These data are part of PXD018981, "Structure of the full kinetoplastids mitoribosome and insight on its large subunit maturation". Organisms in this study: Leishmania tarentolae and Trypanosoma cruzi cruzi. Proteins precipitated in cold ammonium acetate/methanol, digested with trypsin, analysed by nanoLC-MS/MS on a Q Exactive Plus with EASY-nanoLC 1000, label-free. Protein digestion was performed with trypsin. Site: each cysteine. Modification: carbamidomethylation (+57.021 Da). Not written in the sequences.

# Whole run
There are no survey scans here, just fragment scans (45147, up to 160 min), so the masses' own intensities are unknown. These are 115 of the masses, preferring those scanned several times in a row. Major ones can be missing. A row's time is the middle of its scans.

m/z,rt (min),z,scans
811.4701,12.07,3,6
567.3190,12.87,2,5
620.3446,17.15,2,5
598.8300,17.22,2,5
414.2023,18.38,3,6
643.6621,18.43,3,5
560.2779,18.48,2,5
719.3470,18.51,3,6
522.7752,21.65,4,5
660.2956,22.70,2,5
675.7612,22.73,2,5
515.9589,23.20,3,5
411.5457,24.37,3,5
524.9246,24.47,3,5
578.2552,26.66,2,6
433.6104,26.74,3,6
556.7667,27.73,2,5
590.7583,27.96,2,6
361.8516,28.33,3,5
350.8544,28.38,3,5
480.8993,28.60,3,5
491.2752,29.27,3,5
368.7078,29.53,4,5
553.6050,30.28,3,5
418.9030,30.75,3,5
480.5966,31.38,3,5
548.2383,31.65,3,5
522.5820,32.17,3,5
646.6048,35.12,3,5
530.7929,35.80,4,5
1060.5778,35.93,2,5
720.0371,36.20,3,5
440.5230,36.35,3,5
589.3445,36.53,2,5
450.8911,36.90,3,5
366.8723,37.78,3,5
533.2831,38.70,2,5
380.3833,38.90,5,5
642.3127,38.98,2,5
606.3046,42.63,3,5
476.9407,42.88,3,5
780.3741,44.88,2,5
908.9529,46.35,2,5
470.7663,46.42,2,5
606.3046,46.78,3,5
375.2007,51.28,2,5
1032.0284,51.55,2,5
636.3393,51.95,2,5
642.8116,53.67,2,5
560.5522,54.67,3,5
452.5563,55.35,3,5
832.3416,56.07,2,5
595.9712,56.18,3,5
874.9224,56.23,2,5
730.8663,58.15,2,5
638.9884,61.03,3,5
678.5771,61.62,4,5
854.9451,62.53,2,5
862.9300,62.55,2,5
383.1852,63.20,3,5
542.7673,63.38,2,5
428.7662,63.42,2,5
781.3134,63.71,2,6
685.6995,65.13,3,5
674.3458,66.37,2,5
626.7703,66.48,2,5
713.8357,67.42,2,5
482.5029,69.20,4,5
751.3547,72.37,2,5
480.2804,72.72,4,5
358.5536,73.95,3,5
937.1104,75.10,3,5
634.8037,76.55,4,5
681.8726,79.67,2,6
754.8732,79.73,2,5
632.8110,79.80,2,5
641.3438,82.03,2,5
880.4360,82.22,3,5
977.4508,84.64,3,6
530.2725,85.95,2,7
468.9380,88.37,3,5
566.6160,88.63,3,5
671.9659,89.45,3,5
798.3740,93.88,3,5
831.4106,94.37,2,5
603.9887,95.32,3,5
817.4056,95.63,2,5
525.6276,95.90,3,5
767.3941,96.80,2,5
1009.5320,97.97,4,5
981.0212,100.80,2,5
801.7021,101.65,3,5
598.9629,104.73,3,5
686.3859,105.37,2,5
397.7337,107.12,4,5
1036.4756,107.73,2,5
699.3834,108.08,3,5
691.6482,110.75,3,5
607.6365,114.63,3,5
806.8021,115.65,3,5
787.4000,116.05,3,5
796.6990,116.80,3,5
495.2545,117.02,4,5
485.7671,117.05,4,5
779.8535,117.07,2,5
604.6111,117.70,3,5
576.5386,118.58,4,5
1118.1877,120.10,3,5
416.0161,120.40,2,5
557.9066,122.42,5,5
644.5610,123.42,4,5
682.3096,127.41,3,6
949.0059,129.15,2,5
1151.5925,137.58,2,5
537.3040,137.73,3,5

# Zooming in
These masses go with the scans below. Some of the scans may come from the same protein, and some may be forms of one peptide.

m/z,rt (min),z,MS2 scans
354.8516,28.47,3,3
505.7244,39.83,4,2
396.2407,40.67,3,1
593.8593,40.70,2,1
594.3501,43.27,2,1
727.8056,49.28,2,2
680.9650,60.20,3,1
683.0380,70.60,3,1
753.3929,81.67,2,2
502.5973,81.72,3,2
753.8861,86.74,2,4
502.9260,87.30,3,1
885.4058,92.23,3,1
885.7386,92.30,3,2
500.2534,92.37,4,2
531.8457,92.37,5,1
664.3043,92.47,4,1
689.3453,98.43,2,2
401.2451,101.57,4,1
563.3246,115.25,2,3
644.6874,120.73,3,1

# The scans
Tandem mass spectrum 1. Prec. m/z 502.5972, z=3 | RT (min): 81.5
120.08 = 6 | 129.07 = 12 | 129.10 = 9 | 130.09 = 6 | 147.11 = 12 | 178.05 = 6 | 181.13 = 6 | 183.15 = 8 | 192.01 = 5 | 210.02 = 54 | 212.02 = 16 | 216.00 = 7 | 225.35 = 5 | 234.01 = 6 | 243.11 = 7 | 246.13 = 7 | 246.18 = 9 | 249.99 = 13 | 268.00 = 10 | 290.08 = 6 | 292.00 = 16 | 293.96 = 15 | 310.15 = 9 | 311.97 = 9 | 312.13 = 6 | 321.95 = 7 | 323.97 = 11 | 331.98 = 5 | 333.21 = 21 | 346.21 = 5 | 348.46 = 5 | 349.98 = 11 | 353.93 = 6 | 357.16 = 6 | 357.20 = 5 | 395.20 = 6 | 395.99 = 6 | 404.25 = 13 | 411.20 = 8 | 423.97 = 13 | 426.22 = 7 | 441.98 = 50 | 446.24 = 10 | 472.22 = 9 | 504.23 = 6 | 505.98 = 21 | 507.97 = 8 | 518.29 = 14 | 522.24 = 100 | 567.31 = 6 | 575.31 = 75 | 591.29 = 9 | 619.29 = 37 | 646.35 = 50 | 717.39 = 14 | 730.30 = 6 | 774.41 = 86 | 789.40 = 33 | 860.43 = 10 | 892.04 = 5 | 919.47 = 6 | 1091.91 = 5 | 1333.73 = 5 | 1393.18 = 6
What it could be:
* KMDFPIGAAGNASVK (confidence 0.99)
From: Uncharacterized protein (C3747_29g1005c, A0A2V2X6F9, Trypanosoma cruzi)
Peak assignments: 522.24 b4, 774.41 y9, 575.31 y6, 646.35 y7, 619.29 b5, 789.40 b7, 333.21 y3, 717.39 y8, 518.29 y5, 404.25 y4, 129.07 int(GA), 147.11 y1, 860.43 b8, 591.29 a5, 129.10 y1-H2O, 246.18 y2, 310.15 b5++, 243.11 int(AGN), 120.08 immonium F, 504.23 b4-H2O, 357.16 b3-H2O, 395.20 b7++, 130.09 y1-NH3

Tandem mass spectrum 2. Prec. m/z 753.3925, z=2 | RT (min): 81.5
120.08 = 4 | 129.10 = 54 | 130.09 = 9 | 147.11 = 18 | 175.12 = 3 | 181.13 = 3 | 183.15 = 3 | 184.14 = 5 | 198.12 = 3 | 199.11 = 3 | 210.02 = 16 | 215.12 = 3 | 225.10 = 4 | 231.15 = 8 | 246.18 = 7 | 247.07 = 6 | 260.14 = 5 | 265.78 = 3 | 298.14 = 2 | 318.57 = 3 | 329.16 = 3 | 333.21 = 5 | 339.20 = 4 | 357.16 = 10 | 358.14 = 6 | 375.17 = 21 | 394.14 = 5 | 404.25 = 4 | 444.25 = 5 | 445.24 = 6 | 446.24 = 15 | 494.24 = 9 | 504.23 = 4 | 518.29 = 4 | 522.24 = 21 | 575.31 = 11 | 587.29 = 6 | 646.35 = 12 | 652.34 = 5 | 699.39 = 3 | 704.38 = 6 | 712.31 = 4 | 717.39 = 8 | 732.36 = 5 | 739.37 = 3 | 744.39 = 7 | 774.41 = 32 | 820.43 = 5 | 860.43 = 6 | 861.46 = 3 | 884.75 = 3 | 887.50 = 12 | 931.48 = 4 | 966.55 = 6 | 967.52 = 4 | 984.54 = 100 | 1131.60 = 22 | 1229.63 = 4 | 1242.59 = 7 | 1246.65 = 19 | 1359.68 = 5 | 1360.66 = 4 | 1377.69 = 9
The same neutral mass as scan 1, in a different charge state and at about the same time. The peaks in common include scan 1's y2, y3, y4, y5, y6, y7, y8 and y9.
What it could be:
* KMDFPIGAAGNASVK (confidence 0.99)
From: Uncharacterized protein (C3747_29g1005c, A0A2V2X6F9, Trypanosoma cruzi)
Peak assignments: 984.54 y11, 129.10 y1-H2O, 774.41 y9, 1131.60 y12, 522.24 b4, 375.17 b3, 1246.65 y13, 147.11 y1, 887.50 y10, 646.35 y7, 575.31 y6, 357.16 b3-H2O, 130.09 y1-NH3, 1377.69 y14, 494.24 a4, 717.39 y8, 1242.59 b13-H2O, 246.18 y2, 744.39 precursor-H2O++, 587.29 b12++, 860.43 b8, 704.38 a6, 358.14 b3-NH3, 247.07 int(MD), 966.55 y11-H2O, 732.36 b6, 333.21 y3, 1359.68 b14, 444.25 y10++, 260.14 b2, 394.14 int(MDF), 931.48 b9, 967.52 y11-NH3, 404.25 y4, 504.23 b4-H2O, 1229.63 y13-NH3, 518.29 y5, 1360.66 y14-NH3, 339.20 int(PIGA), 120.08 immonium F, 699.39 y8-H2O

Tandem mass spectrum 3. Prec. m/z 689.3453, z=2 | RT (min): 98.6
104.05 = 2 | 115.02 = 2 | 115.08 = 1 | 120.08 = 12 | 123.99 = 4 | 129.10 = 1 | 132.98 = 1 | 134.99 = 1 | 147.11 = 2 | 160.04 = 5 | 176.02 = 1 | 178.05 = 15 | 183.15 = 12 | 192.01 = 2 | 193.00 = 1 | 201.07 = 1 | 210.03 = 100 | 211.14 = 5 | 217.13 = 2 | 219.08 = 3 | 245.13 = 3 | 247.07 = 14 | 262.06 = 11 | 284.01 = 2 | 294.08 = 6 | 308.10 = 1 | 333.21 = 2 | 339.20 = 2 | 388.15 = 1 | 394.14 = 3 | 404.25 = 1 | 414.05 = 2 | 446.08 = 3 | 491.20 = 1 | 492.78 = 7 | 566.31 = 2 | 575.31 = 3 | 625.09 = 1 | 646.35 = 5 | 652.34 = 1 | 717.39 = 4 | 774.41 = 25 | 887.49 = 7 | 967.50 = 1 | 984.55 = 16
Relative to scan 1, the neutral mass is about 128.09 Da lighter. Recurring here: scan 1's y1, y3, y4, y6, y7, y8 and y9. Moved by the same mass: scan 1's b4 to 394.14 (b3 here), b5 to 491.20 (b4 here).
What it could be:
* MDFPIGAAGNASVK (confidence 0.99)
From: Uncharacterized protein (C3747_29g1005c, A0A2V2X6F9, Trypanosoma cruzi)
Peak assignments: 774.41 y9, 984.55 y11, 247.07 b2, 120.08 immonium F, 887.49 y10, 492.78 y11++, 646.35 y7, 717.39 y8, 575.31 y6, 219.08 a2, 394.14 b3, 104.05 immonium M, 566.31 y12++, 339.20 int(PIGA), 333.21 y3, 147.11 y1, 129.10 y1-H2O, 491.20 b4, 404.25 y4

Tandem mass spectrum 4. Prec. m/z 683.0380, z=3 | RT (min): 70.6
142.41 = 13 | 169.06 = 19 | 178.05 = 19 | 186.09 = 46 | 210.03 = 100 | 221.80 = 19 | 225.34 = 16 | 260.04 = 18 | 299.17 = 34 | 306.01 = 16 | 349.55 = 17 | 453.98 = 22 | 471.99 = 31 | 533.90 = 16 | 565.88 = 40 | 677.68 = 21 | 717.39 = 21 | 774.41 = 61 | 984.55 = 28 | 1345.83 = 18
Against scan 2, the neutral mass is about 541.32 Da heavier. Recurring here: that scan's y8, y9 and y11.
What it could be:
* ANIVKKM(ox)DFPIGAAGNASVK (confidence 0.90)
From: Uncharacterized protein (C3747_29g1005c, A0A2V2X6F9, Trypanosoma cruzi)
Peak assignments: 774.41 y9, 186.09 b2, 299.17 b3, 984.55 y11, 717.39 y8, 169.06 b2-NH3

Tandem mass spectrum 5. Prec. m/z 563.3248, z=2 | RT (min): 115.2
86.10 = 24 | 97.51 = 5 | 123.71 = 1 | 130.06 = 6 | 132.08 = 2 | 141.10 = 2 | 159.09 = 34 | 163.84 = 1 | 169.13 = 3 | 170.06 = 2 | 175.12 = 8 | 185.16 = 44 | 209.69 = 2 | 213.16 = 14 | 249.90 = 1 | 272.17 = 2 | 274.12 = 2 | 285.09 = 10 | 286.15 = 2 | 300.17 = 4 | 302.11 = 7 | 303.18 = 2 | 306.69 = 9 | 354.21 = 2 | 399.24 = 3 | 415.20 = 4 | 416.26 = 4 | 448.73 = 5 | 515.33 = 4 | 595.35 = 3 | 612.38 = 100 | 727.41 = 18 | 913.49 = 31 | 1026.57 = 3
What it could be:
* VLWDPVLQR (confidence 0.99)
From: Uncharacterized protein (C3747_29g1005c, A0A2V2X6F9, Trypanosoma cruzi)
Peak assignments: 612.38 y5, 185.16 a2, 159.09 immonium W, 913.49 y7, 86.10 immonium L/I, 727.41 y6, 213.16 b2, 306.69 y5++, 175.12 y1, 302.11 int(WD), 448.73 y7-NH3++, 415.20 int(LWD), 416.26 y3, 515.33 y4, 300.17 int(LW), 595.35 y5-NH3, 1026.57 y8, 399.24 b3, 272.17 int(LW-CO), 286.15 y2-NH3, 274.12 int(WD-CO), 303.18 y2

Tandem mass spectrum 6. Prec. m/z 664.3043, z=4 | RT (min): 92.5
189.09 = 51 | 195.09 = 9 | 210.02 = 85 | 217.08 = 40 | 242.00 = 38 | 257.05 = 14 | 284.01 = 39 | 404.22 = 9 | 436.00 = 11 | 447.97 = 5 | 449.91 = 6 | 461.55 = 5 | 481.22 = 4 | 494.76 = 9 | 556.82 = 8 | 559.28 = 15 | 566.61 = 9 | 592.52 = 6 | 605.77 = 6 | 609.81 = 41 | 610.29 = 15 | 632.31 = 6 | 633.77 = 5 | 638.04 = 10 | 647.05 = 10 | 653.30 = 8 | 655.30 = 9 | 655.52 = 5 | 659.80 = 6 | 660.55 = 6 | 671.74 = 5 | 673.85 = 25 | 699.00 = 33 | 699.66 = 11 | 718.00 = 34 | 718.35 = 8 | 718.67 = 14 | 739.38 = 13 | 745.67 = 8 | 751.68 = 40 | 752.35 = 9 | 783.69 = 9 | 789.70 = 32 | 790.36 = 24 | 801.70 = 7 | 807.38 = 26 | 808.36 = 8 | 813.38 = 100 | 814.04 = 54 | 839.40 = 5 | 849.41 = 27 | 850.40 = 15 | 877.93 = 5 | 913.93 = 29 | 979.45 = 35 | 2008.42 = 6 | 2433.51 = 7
What it could be:
* SEANTGHMEGYMKTEAERLDATGR (confidence 0.99)
From: Uncharacterized protein (C3747_29g1005c, A0A2V2X6F9, Trypanosoma cruzi)
Peak assignments: 813.38 y22+++, 189.09 a2, 609.81 y11++, 751.68 y20+++, 217.08 b2, 979.45 y17++, 718.00 y19+++, 699.00 y18+++, 789.70 y21+++, 913.93 y16++, 849.41 y15++, 673.85 y12++, 559.28 y10++, 739.38 y13++, 494.76 y9++, 566.61 y15+++, 195.09 int(GH), 404.22 y4, 808.36 b22+++, 653.30 y17+++, 659.80 precursor-H2O++++, 592.52 y21++++

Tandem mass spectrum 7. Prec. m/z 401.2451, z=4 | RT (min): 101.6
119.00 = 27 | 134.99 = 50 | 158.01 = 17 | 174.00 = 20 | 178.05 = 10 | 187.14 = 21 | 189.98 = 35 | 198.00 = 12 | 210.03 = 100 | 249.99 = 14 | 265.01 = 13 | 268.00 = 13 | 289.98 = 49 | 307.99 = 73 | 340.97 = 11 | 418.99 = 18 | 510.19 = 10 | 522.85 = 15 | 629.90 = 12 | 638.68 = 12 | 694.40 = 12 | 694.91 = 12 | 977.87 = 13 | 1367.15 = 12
What it could be: no reliable match

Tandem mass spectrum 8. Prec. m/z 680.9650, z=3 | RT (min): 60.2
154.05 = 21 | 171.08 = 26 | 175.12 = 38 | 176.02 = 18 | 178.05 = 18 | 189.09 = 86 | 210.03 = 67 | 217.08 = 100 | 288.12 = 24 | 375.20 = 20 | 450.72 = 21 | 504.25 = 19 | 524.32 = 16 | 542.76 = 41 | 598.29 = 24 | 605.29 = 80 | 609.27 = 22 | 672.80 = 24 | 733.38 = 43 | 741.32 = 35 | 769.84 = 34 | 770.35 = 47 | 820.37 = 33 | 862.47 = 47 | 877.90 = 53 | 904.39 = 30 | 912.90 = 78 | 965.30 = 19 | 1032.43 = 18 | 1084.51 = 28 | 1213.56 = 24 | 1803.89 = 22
Relative to scan 6, the neutral mass is about 613.31 Da lighter. The peaks in common include scan 6's b2. Shifted by that mass, divided by the ion's charge: that scan's y15++ to 542.76 (y9++ here), y17++ to 672.80 (y11++ here).
What it could be:
* SEANTGHMEGYMKTEAER (confidence 0.99)
From: Uncharacterized protein (C3747_29g1005c, A0A2V2X6F9, Trypanosoma cruzi)
Peak assignments: 217.08 b2, 189.09 a2, 605.29 y5, 912.90 y16++, 770.35 y13++ isotope, 733.38 y6, 542.76 y9++, 175.12 y1, 741.32 y12++, 769.84 y13++, 820.37 y14++, 904.39 y16-NH3++, 1084.51 y9, 288.12 b3, 1213.56 y10, 672.80 y11++, 375.20 y3, 504.25 y4

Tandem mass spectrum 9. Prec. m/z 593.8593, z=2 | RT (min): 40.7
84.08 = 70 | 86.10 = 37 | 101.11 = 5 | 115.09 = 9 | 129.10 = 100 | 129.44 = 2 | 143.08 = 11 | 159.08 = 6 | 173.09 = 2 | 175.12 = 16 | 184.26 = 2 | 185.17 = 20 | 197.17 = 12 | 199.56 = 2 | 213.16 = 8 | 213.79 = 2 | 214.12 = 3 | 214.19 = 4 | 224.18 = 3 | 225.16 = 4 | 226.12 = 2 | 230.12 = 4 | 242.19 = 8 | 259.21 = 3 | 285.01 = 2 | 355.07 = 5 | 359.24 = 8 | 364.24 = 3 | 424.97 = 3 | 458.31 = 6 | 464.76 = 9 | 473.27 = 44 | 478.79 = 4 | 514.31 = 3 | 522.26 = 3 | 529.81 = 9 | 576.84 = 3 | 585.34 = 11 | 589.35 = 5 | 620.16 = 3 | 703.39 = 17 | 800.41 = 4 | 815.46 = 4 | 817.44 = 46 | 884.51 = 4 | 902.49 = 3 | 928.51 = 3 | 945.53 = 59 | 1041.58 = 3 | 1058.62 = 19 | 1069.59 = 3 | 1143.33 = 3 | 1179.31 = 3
What it could be:
* KIKNNMVALR (confidence 0.99)
From: Uncharacterized protein (C3747_29g1005c, A0A2V2X6F9, Trypanosoma cruzi)
Peak assignments: 84.08 immonium K-NH3, 945.53 y8, 817.44 y7, 473.27 y8++, 86.10 immonium L/I, 1058.62 y9, 703.39 y6, 175.12 y1, 585.34 precursor-NH3++, 529.81 y9++, 464.76 y8-NH3++, 242.19 b2, 359.24 y3, 458.31 y4, 589.35 y5, 101.11 a1, 214.19 a2, 800.41 y7-NH3, 225.16 b2-NH3, 1041.58 y9-NH3, 928.51 y8-NH3, 224.18 b2-H2O

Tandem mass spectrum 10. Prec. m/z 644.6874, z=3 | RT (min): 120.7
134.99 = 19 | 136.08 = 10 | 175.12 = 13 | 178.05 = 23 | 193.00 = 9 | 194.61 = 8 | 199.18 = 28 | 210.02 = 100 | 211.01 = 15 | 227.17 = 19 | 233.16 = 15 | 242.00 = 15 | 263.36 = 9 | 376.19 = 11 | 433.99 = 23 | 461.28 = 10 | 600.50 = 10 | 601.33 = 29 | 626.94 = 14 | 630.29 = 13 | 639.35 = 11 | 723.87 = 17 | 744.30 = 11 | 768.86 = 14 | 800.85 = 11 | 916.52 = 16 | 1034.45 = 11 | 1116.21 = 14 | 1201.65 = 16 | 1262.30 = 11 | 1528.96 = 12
What it could be:
* ILFLDEPTSGLDAVSAKR (confidence 0.90)
From: AAA+ ATPase domain-containing protein (C3747_53g5, A0A2V2WV64, Trypanosoma cruzi)
Peak assignments: 601.33 y12++, 199.18 a2, 227.17 b2, 916.52 y9, 1201.65 y12, 175.12 y1, 376.19 int(FLD), 461.28 y4

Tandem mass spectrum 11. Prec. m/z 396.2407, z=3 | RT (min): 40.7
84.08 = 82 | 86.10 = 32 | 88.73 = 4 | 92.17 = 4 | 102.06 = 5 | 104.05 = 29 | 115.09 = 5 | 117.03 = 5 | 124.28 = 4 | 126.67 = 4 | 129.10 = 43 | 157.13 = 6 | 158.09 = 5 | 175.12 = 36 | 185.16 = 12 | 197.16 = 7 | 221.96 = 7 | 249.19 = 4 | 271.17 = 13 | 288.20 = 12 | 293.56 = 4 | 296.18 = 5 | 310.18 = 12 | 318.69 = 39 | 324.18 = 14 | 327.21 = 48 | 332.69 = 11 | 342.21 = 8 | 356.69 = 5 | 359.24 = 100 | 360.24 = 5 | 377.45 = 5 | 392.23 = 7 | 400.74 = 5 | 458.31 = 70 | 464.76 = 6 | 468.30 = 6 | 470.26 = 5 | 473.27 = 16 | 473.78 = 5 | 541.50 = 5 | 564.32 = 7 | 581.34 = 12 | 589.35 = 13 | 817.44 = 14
The same neutral mass as scan 9, in a different charge state and at about the same time. Recurring here: scan 9's y1, y3, y4, y5, y7 and y8++.
What it could be:
* KIKNNMVALR (confidence 0.99)
From: Uncharacterized protein (C3747_29g1005c, A0A2V2X6F9, Trypanosoma cruzi)
Peak assignments: 359.24 y3, 84.08 immonium K-NH3, 458.31 y4, 175.12 y1, 86.10 immonium L/I, 104.05 immonium M, 473.27 y8++, 817.44 y7, 271.17 y2-NH3, 589.35 y5, 581.34 b5-NH3, 288.20 y2, 342.21 y3-NH3, 464.76 y8-NH3++, 356.69 b6-NH3++, 158.09 y1-NH3

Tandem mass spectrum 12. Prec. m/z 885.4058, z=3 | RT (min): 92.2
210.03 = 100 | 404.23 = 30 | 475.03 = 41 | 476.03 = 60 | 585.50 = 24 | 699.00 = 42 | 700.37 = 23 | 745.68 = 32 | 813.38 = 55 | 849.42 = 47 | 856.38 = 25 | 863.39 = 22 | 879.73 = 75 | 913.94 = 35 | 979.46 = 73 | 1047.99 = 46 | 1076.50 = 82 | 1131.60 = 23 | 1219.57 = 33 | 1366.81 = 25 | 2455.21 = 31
Same neutral mass as scan 6, at another charge and at about the same time. Shared peaks include scan 6's y4, y15++, y16++, y17++ and y22+++.
What it could be:
* SEANTGHMEGYMKTEAERLDATGR (confidence 0.90)
From: Uncharacterized protein (C3747_29g1005c, A0A2V2X6F9, Trypanosoma cruzi)
Peak assignments: 1076.50 y19++, 879.73 precursor-NH3+++, 979.46 y17++, 813.38 y22+++, 849.42 y15++, 1047.99 y18++, 913.94 y16++, 1219.57 y22++, 404.23 y4

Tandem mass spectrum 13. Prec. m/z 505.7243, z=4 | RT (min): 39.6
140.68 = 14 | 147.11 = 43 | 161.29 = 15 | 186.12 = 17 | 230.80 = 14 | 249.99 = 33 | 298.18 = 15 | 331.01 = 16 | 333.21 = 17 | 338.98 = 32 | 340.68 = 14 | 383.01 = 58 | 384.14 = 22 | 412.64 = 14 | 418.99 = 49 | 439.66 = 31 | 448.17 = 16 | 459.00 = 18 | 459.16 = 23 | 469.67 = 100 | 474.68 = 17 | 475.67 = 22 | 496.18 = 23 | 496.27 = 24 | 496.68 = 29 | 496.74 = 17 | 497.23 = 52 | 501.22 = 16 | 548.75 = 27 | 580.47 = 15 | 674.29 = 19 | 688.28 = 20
What it could be: unidentified

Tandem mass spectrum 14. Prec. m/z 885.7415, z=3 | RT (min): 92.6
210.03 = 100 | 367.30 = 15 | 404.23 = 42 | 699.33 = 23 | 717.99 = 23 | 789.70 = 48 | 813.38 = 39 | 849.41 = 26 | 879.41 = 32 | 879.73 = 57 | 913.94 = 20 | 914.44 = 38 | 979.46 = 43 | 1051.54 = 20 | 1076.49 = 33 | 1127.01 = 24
What it could be:
* SEANTGHMEGYMKTEAERLDATGR with an M+1 precursor (confidence 0.90)
From: Uncharacterized protein (C3747_29g1005c, A0A2V2X6F9, Trypanosoma cruzi)
Peak assignments: 879.73 precursor-NH3+++, 789.70 y21+++, 979.46 y17++, 404.23 y4, 813.38 y22+++, 914.44 y16++ isotope, 1076.49 y19++, 879.41 precursor-H2O+++, 849.41 y15++, 1127.01 y20++, 913.94 y16++

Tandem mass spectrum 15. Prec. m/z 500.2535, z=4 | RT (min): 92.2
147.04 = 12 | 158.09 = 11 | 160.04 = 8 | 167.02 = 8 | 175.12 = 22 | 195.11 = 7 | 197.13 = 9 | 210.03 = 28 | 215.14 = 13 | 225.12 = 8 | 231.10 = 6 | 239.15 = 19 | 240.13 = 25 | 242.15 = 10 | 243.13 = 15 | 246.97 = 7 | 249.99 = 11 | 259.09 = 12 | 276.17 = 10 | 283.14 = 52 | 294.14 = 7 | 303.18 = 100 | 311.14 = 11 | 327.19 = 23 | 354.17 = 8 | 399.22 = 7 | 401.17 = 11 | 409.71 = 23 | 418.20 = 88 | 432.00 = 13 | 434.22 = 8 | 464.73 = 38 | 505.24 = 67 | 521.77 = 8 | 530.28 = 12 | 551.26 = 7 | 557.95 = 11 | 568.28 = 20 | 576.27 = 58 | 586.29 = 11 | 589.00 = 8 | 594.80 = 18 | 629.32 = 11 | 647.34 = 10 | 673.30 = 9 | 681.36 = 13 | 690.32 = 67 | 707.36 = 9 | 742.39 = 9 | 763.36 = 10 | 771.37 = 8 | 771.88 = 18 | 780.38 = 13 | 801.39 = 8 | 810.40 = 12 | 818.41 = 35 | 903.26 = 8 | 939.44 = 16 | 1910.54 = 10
What it could be: no confident match

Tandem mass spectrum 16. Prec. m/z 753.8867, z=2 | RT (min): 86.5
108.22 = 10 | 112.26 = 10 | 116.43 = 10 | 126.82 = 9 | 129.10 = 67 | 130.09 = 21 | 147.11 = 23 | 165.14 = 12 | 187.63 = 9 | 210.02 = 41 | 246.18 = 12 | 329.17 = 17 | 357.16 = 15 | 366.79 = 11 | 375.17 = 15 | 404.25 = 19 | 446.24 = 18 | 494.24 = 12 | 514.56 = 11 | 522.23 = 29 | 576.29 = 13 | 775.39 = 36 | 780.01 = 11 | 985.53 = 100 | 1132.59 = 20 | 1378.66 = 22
Relative to scan 2, the neutral mass is about 0.99 Da heavier. The peaks in common include scan 2's b3, b4, y1, y2 and y4. Moved by the same mass: that scan's y6 to 576.29, y9 to 775.39, y11 to 985.53, y12 to 1132.59, y14 to 1378.66.
What it could be:
* KMDFPIGAAGN(deam)ASVK (confidence 0.98)
From: Uncharacterized protein (C3747_29g1005c, A0A2V2X6F9, Trypanosoma cruzi)
Peak assignments: 985.53 y11, 129.10 y1-H2O, 775.39 y9, 522.23 b4, 147.11 y1, 1378.66 y14, 130.09 y1-NH3, 1132.59 y12, 404.25 y4, 375.17 b3, 357.16 b3-H2O, 576.29 y6, 246.18 y2, 494.24 a4

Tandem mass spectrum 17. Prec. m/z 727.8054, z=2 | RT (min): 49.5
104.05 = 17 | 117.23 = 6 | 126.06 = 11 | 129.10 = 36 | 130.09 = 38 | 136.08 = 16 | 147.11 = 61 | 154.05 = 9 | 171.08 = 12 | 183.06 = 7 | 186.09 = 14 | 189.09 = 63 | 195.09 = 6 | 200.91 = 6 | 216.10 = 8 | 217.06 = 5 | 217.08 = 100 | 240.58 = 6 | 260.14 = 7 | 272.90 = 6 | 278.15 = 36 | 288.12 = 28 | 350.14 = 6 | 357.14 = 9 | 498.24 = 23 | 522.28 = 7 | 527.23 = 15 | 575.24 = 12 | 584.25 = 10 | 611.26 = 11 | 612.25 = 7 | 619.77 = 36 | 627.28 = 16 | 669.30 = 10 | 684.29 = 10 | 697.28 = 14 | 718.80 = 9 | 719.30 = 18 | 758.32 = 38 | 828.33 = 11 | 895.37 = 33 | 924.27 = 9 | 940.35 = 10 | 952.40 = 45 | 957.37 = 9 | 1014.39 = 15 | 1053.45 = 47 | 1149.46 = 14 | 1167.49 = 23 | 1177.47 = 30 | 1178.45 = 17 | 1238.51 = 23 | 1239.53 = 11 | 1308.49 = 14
Against scan 8, this peptide measures about 586.28 Da lighter. Shared peaks include scan 8's b2 and b3. Moved by the same mass, divided by the ion's charge: that scan's y9 to 498.24 (y4 here), y10 to 627.28 (y5 here), y14++ to 527.23 (y9++ here), y16++ to 619.77 (y11++ here).
What it could be:
* SEANTGHMEGYMK (confidence 0.99)
From: Uncharacterized protein (C3747_29g1005c, A0A2V2X6F9, Trypanosoma cruzi)
Peak assignments: 217.08 b2, 189.09 a2, 147.11 y1, 1053.45 y9, 952.40 y8, 130.09 y1-NH3, 758.32 y6, 619.77 y11++, 278.15 y2, 129.10 y1-H2O, 895.37 y7, 1177.47 b11, 288.12 b3, 1238.51 y11, 1167.49 y10, 498.24 y4, 719.30 precursor-NH3++, 104.05 immonium M, 627.28 y5, 136.08 immonium Y, 1014.39 b10, 527.23 y9++, 1149.46 a11, 1308.49 b12, 697.28 b7, 186.09 int(AN), 575.24 y10-H2O++, 828.33 b8, 611.26 y11-NH3++, 584.25 y10++, 684.29 y12++, 940.35 b9-NH3, 957.37 b9, 718.80 precursor-H2O++, 216.10 int(NT), 260.14 y2-H2O, 195.09 int(GH)

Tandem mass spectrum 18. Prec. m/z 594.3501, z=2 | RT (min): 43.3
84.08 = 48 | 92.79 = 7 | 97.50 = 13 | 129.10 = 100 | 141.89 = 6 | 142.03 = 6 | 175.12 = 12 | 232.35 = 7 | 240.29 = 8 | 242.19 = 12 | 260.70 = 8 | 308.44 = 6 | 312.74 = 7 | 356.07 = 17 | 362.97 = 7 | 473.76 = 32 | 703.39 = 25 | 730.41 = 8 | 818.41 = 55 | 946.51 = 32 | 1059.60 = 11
Compared with scan 9, the neutral mass is about 0.98 Da heavier. The peaks in common include that scan's b2, y1 and y6. Shifted by that mass, divided by the ion's charge: that scan's y7 to 818.41, y8 to 946.51, y8++ to 473.76, y9 to 1059.60.
What it could be:
* KIKN(deam)NMVALR (confidence 0.98)
From: Uncharacterized protein (C3747_29g1005c, A0A2V2X6F9, Trypanosoma cruzi)
Peak assignments: 818.41 y7, 84.08 immonium K-NH3, 473.76 y8++, 946.51 y8, 703.39 y6, 242.19 b2, 175.12 y1, 1059.60 y9

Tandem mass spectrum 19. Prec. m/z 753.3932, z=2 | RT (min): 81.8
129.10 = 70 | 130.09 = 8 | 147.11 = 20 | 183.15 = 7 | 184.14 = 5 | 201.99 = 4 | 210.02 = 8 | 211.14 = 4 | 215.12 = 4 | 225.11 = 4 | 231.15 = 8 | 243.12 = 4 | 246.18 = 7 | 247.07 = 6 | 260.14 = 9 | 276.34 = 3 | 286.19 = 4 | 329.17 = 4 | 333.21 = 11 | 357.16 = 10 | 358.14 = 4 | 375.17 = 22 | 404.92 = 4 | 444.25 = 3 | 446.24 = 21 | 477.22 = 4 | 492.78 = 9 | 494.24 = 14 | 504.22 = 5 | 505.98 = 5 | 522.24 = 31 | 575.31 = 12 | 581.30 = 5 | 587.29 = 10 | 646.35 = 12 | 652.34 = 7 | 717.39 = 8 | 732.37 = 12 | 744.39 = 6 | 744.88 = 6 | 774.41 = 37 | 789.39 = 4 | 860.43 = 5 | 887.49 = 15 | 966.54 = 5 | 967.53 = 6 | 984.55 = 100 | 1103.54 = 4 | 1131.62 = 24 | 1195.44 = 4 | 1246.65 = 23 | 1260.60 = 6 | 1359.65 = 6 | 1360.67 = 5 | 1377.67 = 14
The same precursor as scan 2 and at about the same time. Recurring here: scan 2's y8, y9, y10, y10++, y11, y12, y13 and y14.
What it could be:
* KMDFPIGAAGNASVK (confidence 0.99)
From: Uncharacterized protein (C3747_29g1005c, A0A2V2X6F9, Trypanosoma cruzi)
Peak assignments: 984.55 y11, 129.10 y1-H2O, 774.41 y9, 522.24 b4, 1131.62 y12, 1246.65 y13, 375.17 b3, 147.11 y1, 887.49 y10, 1377.67 y14, 494.24 a4, 646.35 y7, 732.37 b6, 575.31 y6, 333.21 y3, 587.29 b12++, 357.16 b3-H2O, 260.14 b2, 492.78 y11++, 130.09 y1-NH3, 717.39 y8, 183.15 int(PI-CO), 246.18 y2, 744.88 precursor-NH3++, 967.53 y11-NH3, 1260.60 b13, 247.07 int(MD), 744.39 precursor-H2O++, 860.43 b8, 1360.67 y14-NH3, 504.22 b4-H2O, 966.54 y11-H2O, 358.14 b3-NH3, 789.39 b7, 243.12 b2-NH3, 211.14 int(PI), 444.25 y10++

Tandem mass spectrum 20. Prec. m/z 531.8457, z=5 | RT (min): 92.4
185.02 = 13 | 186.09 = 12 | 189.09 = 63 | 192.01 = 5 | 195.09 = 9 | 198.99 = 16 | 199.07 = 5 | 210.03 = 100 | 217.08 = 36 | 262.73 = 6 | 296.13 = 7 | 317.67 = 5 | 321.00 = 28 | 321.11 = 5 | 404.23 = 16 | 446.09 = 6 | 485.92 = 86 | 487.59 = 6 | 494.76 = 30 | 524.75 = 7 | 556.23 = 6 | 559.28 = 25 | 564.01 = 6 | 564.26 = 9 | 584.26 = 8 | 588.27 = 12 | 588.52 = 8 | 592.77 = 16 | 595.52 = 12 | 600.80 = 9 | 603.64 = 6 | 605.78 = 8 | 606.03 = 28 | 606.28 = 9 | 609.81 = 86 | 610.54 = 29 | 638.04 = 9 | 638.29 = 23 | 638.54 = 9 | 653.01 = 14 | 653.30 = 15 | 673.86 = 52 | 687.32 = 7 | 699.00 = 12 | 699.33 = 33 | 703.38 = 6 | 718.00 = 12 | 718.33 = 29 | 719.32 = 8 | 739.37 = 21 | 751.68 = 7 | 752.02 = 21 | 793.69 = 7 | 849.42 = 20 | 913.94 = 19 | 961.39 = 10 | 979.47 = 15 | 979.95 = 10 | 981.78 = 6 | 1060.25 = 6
What it could be:
* SEANTGHMEGYMKTEAERLDATGR with an M+1 precursor (confidence 0.98)
From: Uncharacterized protein (C3747_29g1005c, A0A2V2X6F9, Trypanosoma cruzi)
Peak assignments: 609.81 y11++, 189.09 a2, 673.86 y12++, 217.08 b2, 699.33 y18+++ isotope, 494.76 y9++, 718.33 y19+++ isotope, 559.28 y10++, 752.02 y20+++ isotope, 739.37 y13++, 849.42 y15++, 913.94 y16++, 404.23 y4, 653.30 y17+++, 979.47 y17++, 718.00 y19+++, 186.09 int(AN), 699.00 y18+++, 195.09 int(GH), 600.80 y11-H2O++, 751.68 y20+++, 296.13 int(TGH), 556.23 b15+++, 199.07 b2-H2O

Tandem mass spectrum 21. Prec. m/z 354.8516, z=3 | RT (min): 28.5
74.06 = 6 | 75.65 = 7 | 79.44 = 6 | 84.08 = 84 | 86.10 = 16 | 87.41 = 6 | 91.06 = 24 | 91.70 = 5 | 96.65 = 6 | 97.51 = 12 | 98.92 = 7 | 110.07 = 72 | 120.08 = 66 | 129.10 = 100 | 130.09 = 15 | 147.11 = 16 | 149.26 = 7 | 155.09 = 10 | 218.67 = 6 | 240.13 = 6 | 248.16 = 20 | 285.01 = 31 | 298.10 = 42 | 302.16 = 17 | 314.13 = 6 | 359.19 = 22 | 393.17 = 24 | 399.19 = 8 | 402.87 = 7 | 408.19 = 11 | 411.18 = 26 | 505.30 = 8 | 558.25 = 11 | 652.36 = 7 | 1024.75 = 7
What it could be:
* HCLFKETK (confidence 0.99)
From: Uncharacterized protein (C3747_29g1005c, A0A2V2X6F9, Trypanosoma cruzi)
Peak assignments: 129.10 y1-H2O, 84.08 immonium K-NH3, 110.07 immonium H, 120.08 immonium F, 298.10 b2, 411.18 b3, 393.17 b3-H2O, 359.19 y3-H2O, 248.16 y2, 86.10 immonium L/I, 147.11 y1, 130.09 y1-NH3, 558.25 b4, 408.19 b6++, 399.19 b6-H2O++, 505.30 y4, 652.36 y5, 74.06 y1++

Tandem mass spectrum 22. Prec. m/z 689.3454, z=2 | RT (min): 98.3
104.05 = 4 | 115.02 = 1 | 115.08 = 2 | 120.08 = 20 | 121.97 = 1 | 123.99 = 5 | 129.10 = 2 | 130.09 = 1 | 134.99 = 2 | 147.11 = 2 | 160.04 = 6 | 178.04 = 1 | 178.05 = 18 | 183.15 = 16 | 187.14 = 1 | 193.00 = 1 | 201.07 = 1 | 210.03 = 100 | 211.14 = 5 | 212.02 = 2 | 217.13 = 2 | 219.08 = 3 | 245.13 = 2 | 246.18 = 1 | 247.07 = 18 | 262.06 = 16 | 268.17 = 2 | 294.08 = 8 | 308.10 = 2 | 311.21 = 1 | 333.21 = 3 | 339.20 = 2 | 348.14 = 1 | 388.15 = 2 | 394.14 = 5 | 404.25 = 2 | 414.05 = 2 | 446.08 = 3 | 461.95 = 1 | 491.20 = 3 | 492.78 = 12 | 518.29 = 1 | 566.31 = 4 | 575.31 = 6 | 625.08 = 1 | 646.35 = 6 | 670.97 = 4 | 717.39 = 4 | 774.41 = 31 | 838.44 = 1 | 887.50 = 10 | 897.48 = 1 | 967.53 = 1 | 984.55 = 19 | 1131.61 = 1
Same precursor as scan 3 and at about the same time. The peaks in common include that scan's y6, y7, y8, y9, y10, y11, y11++ and y12++.
What it could be:
* MDFPIGAAGNASVK (confidence 0.99)
From: Uncharacterized protein (C3747_29g1005c, A0A2V2X6F9, Trypanosoma cruzi)
Peak assignments: 774.41 y9, 120.08 immonium F, 984.55 y11, 247.07 b2, 183.15 int(PI-CO), 492.78 y11++, 887.50 y10, 646.35 y7, 575.31 y6, 211.14 int(PI), 394.14 b3, 717.39 y8, 566.31 y12++, 104.05 immonium M, 219.08 a2, 333.21 y3, 491.20 b4, 245.13 int(FP), 129.10 y1-H2O, 268.17 int(PIG), 147.11 y1, 217.13 int(FP-CO), 404.25 y4, 339.20 int(PIGA), 518.29 y5, 246.18 y2, 967.53 y11-NH3, 1131.61 y12, 130.09 y1-NH3

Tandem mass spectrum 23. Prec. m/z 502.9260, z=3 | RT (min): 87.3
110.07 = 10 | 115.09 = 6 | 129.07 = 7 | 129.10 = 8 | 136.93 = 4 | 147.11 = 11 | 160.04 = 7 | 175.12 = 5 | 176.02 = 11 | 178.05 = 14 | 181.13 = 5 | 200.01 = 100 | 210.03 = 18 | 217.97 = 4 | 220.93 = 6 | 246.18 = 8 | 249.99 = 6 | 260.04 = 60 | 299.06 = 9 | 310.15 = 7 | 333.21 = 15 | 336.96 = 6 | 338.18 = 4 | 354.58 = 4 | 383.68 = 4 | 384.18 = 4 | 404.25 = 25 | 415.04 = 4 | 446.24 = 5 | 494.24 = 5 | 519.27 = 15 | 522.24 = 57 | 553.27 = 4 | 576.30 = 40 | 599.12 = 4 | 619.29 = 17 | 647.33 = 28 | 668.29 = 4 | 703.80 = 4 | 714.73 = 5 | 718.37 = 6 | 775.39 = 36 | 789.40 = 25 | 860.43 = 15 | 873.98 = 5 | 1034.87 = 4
Same neutral mass as scan 16, in a different charge state. Recurring here: that scan's b4, y1, y2, y4, y6 and y9.
What it could be:
* KMDFPIGAAGN(deam)ASVK (confidence 0.99)
From: Uncharacterized protein (C3747_29g1005c, A0A2V2X6F9, Trypanosoma cruzi)
Peak assignments: 522.24 b4, 576.30 y6, 775.39 y9, 647.33 y7, 404.25 y4, 789.40 b7, 619.29 b5, 860.43 b8, 519.27 y5, 333.21 y3, 147.11 y1, 129.10 y1-H2O, 246.18 y2, 310.15 b5++, 129.07 int(GA), 718.37 y8, 494.24 a4

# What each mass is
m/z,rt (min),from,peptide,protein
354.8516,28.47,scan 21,HCLFKETK,Uncharacterized protein (A0A2V2X6F9)
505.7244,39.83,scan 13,unknown,-
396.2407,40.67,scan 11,KIKNNMVALR,Uncharacterized protein (A0A2V2X6F9)
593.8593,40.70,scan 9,KIKNNMVALR,Uncharacterized protein (A0A2V2X6F9)
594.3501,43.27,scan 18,KIKN(deam)NMVALR,Uncharacterized protein (A0A2V2X6F9)
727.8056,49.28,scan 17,SEANTGHMEGYMK,Uncharacterized protein (A0A2V2X6F9)
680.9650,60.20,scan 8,SEANTGHMEGYMKTEAER,Uncharacterized protein (A0A2V2X6F9)
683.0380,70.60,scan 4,ANIVKKM(ox)DFPIGAAGNASVK,Uncharacterized protein (A0A2V2X6F9)
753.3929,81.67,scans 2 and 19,KMDFPIGAAGNASVK,Uncharacterized protein (A0A2V2X6F9)
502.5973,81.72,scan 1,KMDFPIGAAGNASVK,Uncharacterized protein (A0A2V2X6F9)
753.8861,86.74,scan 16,KMDFPIGAAGN(deam)ASVK,Uncharacterized protein (A0A2V2X6F9)
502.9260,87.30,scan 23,KMDFPIGAAGN(deam)ASVK,Uncharacterized protein (A0A2V2X6F9)
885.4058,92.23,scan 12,SEANTGHMEGYMKTEAERLDATGR,Uncharacterized protein (A0A2V2X6F9)
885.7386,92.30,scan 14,SEANTGHMEGYMKTEAERLDATGR with an M+1 precursor,Uncharacterized protein (A0A2V2X6F9)
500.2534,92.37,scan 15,unknown,-
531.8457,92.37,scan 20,SEANTGHMEGYMKTEAERLDATGR with an M+1 precursor,Uncharacterized protein (A0A2V2X6F9)
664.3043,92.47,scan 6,SEANTGHMEGYMKTEAERLDATGR,Uncharacterized protein (A0A2V2X6F9)
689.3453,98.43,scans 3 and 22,MDFPIGAAGNASVK,Uncharacterized protein (A0A2V2X6F9)
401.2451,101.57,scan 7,unknown,-
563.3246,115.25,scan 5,VLWDPVLQR,Uncharacterized protein (A0A2V2X6F9)
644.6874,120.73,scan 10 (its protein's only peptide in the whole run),ILFLDEPTSGLDAVSAKR,AAA+ ATPase domain-containing protein (A0A2V2WV64) (rests on one peptide)

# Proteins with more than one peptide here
- Scans 1, 2, 3, 4, 5, 6, 8, 9, 11, 12, 14, 16, 17, 18, 19, 20, 21, 22 and 23: 9 peptides of Uncharacterized protein (C3747_29g1005c, A0A2V2X6F9, Trypanosoma cruzi). These scans cover residues 32-65, 70-86 and 95-114 of its 114 residues.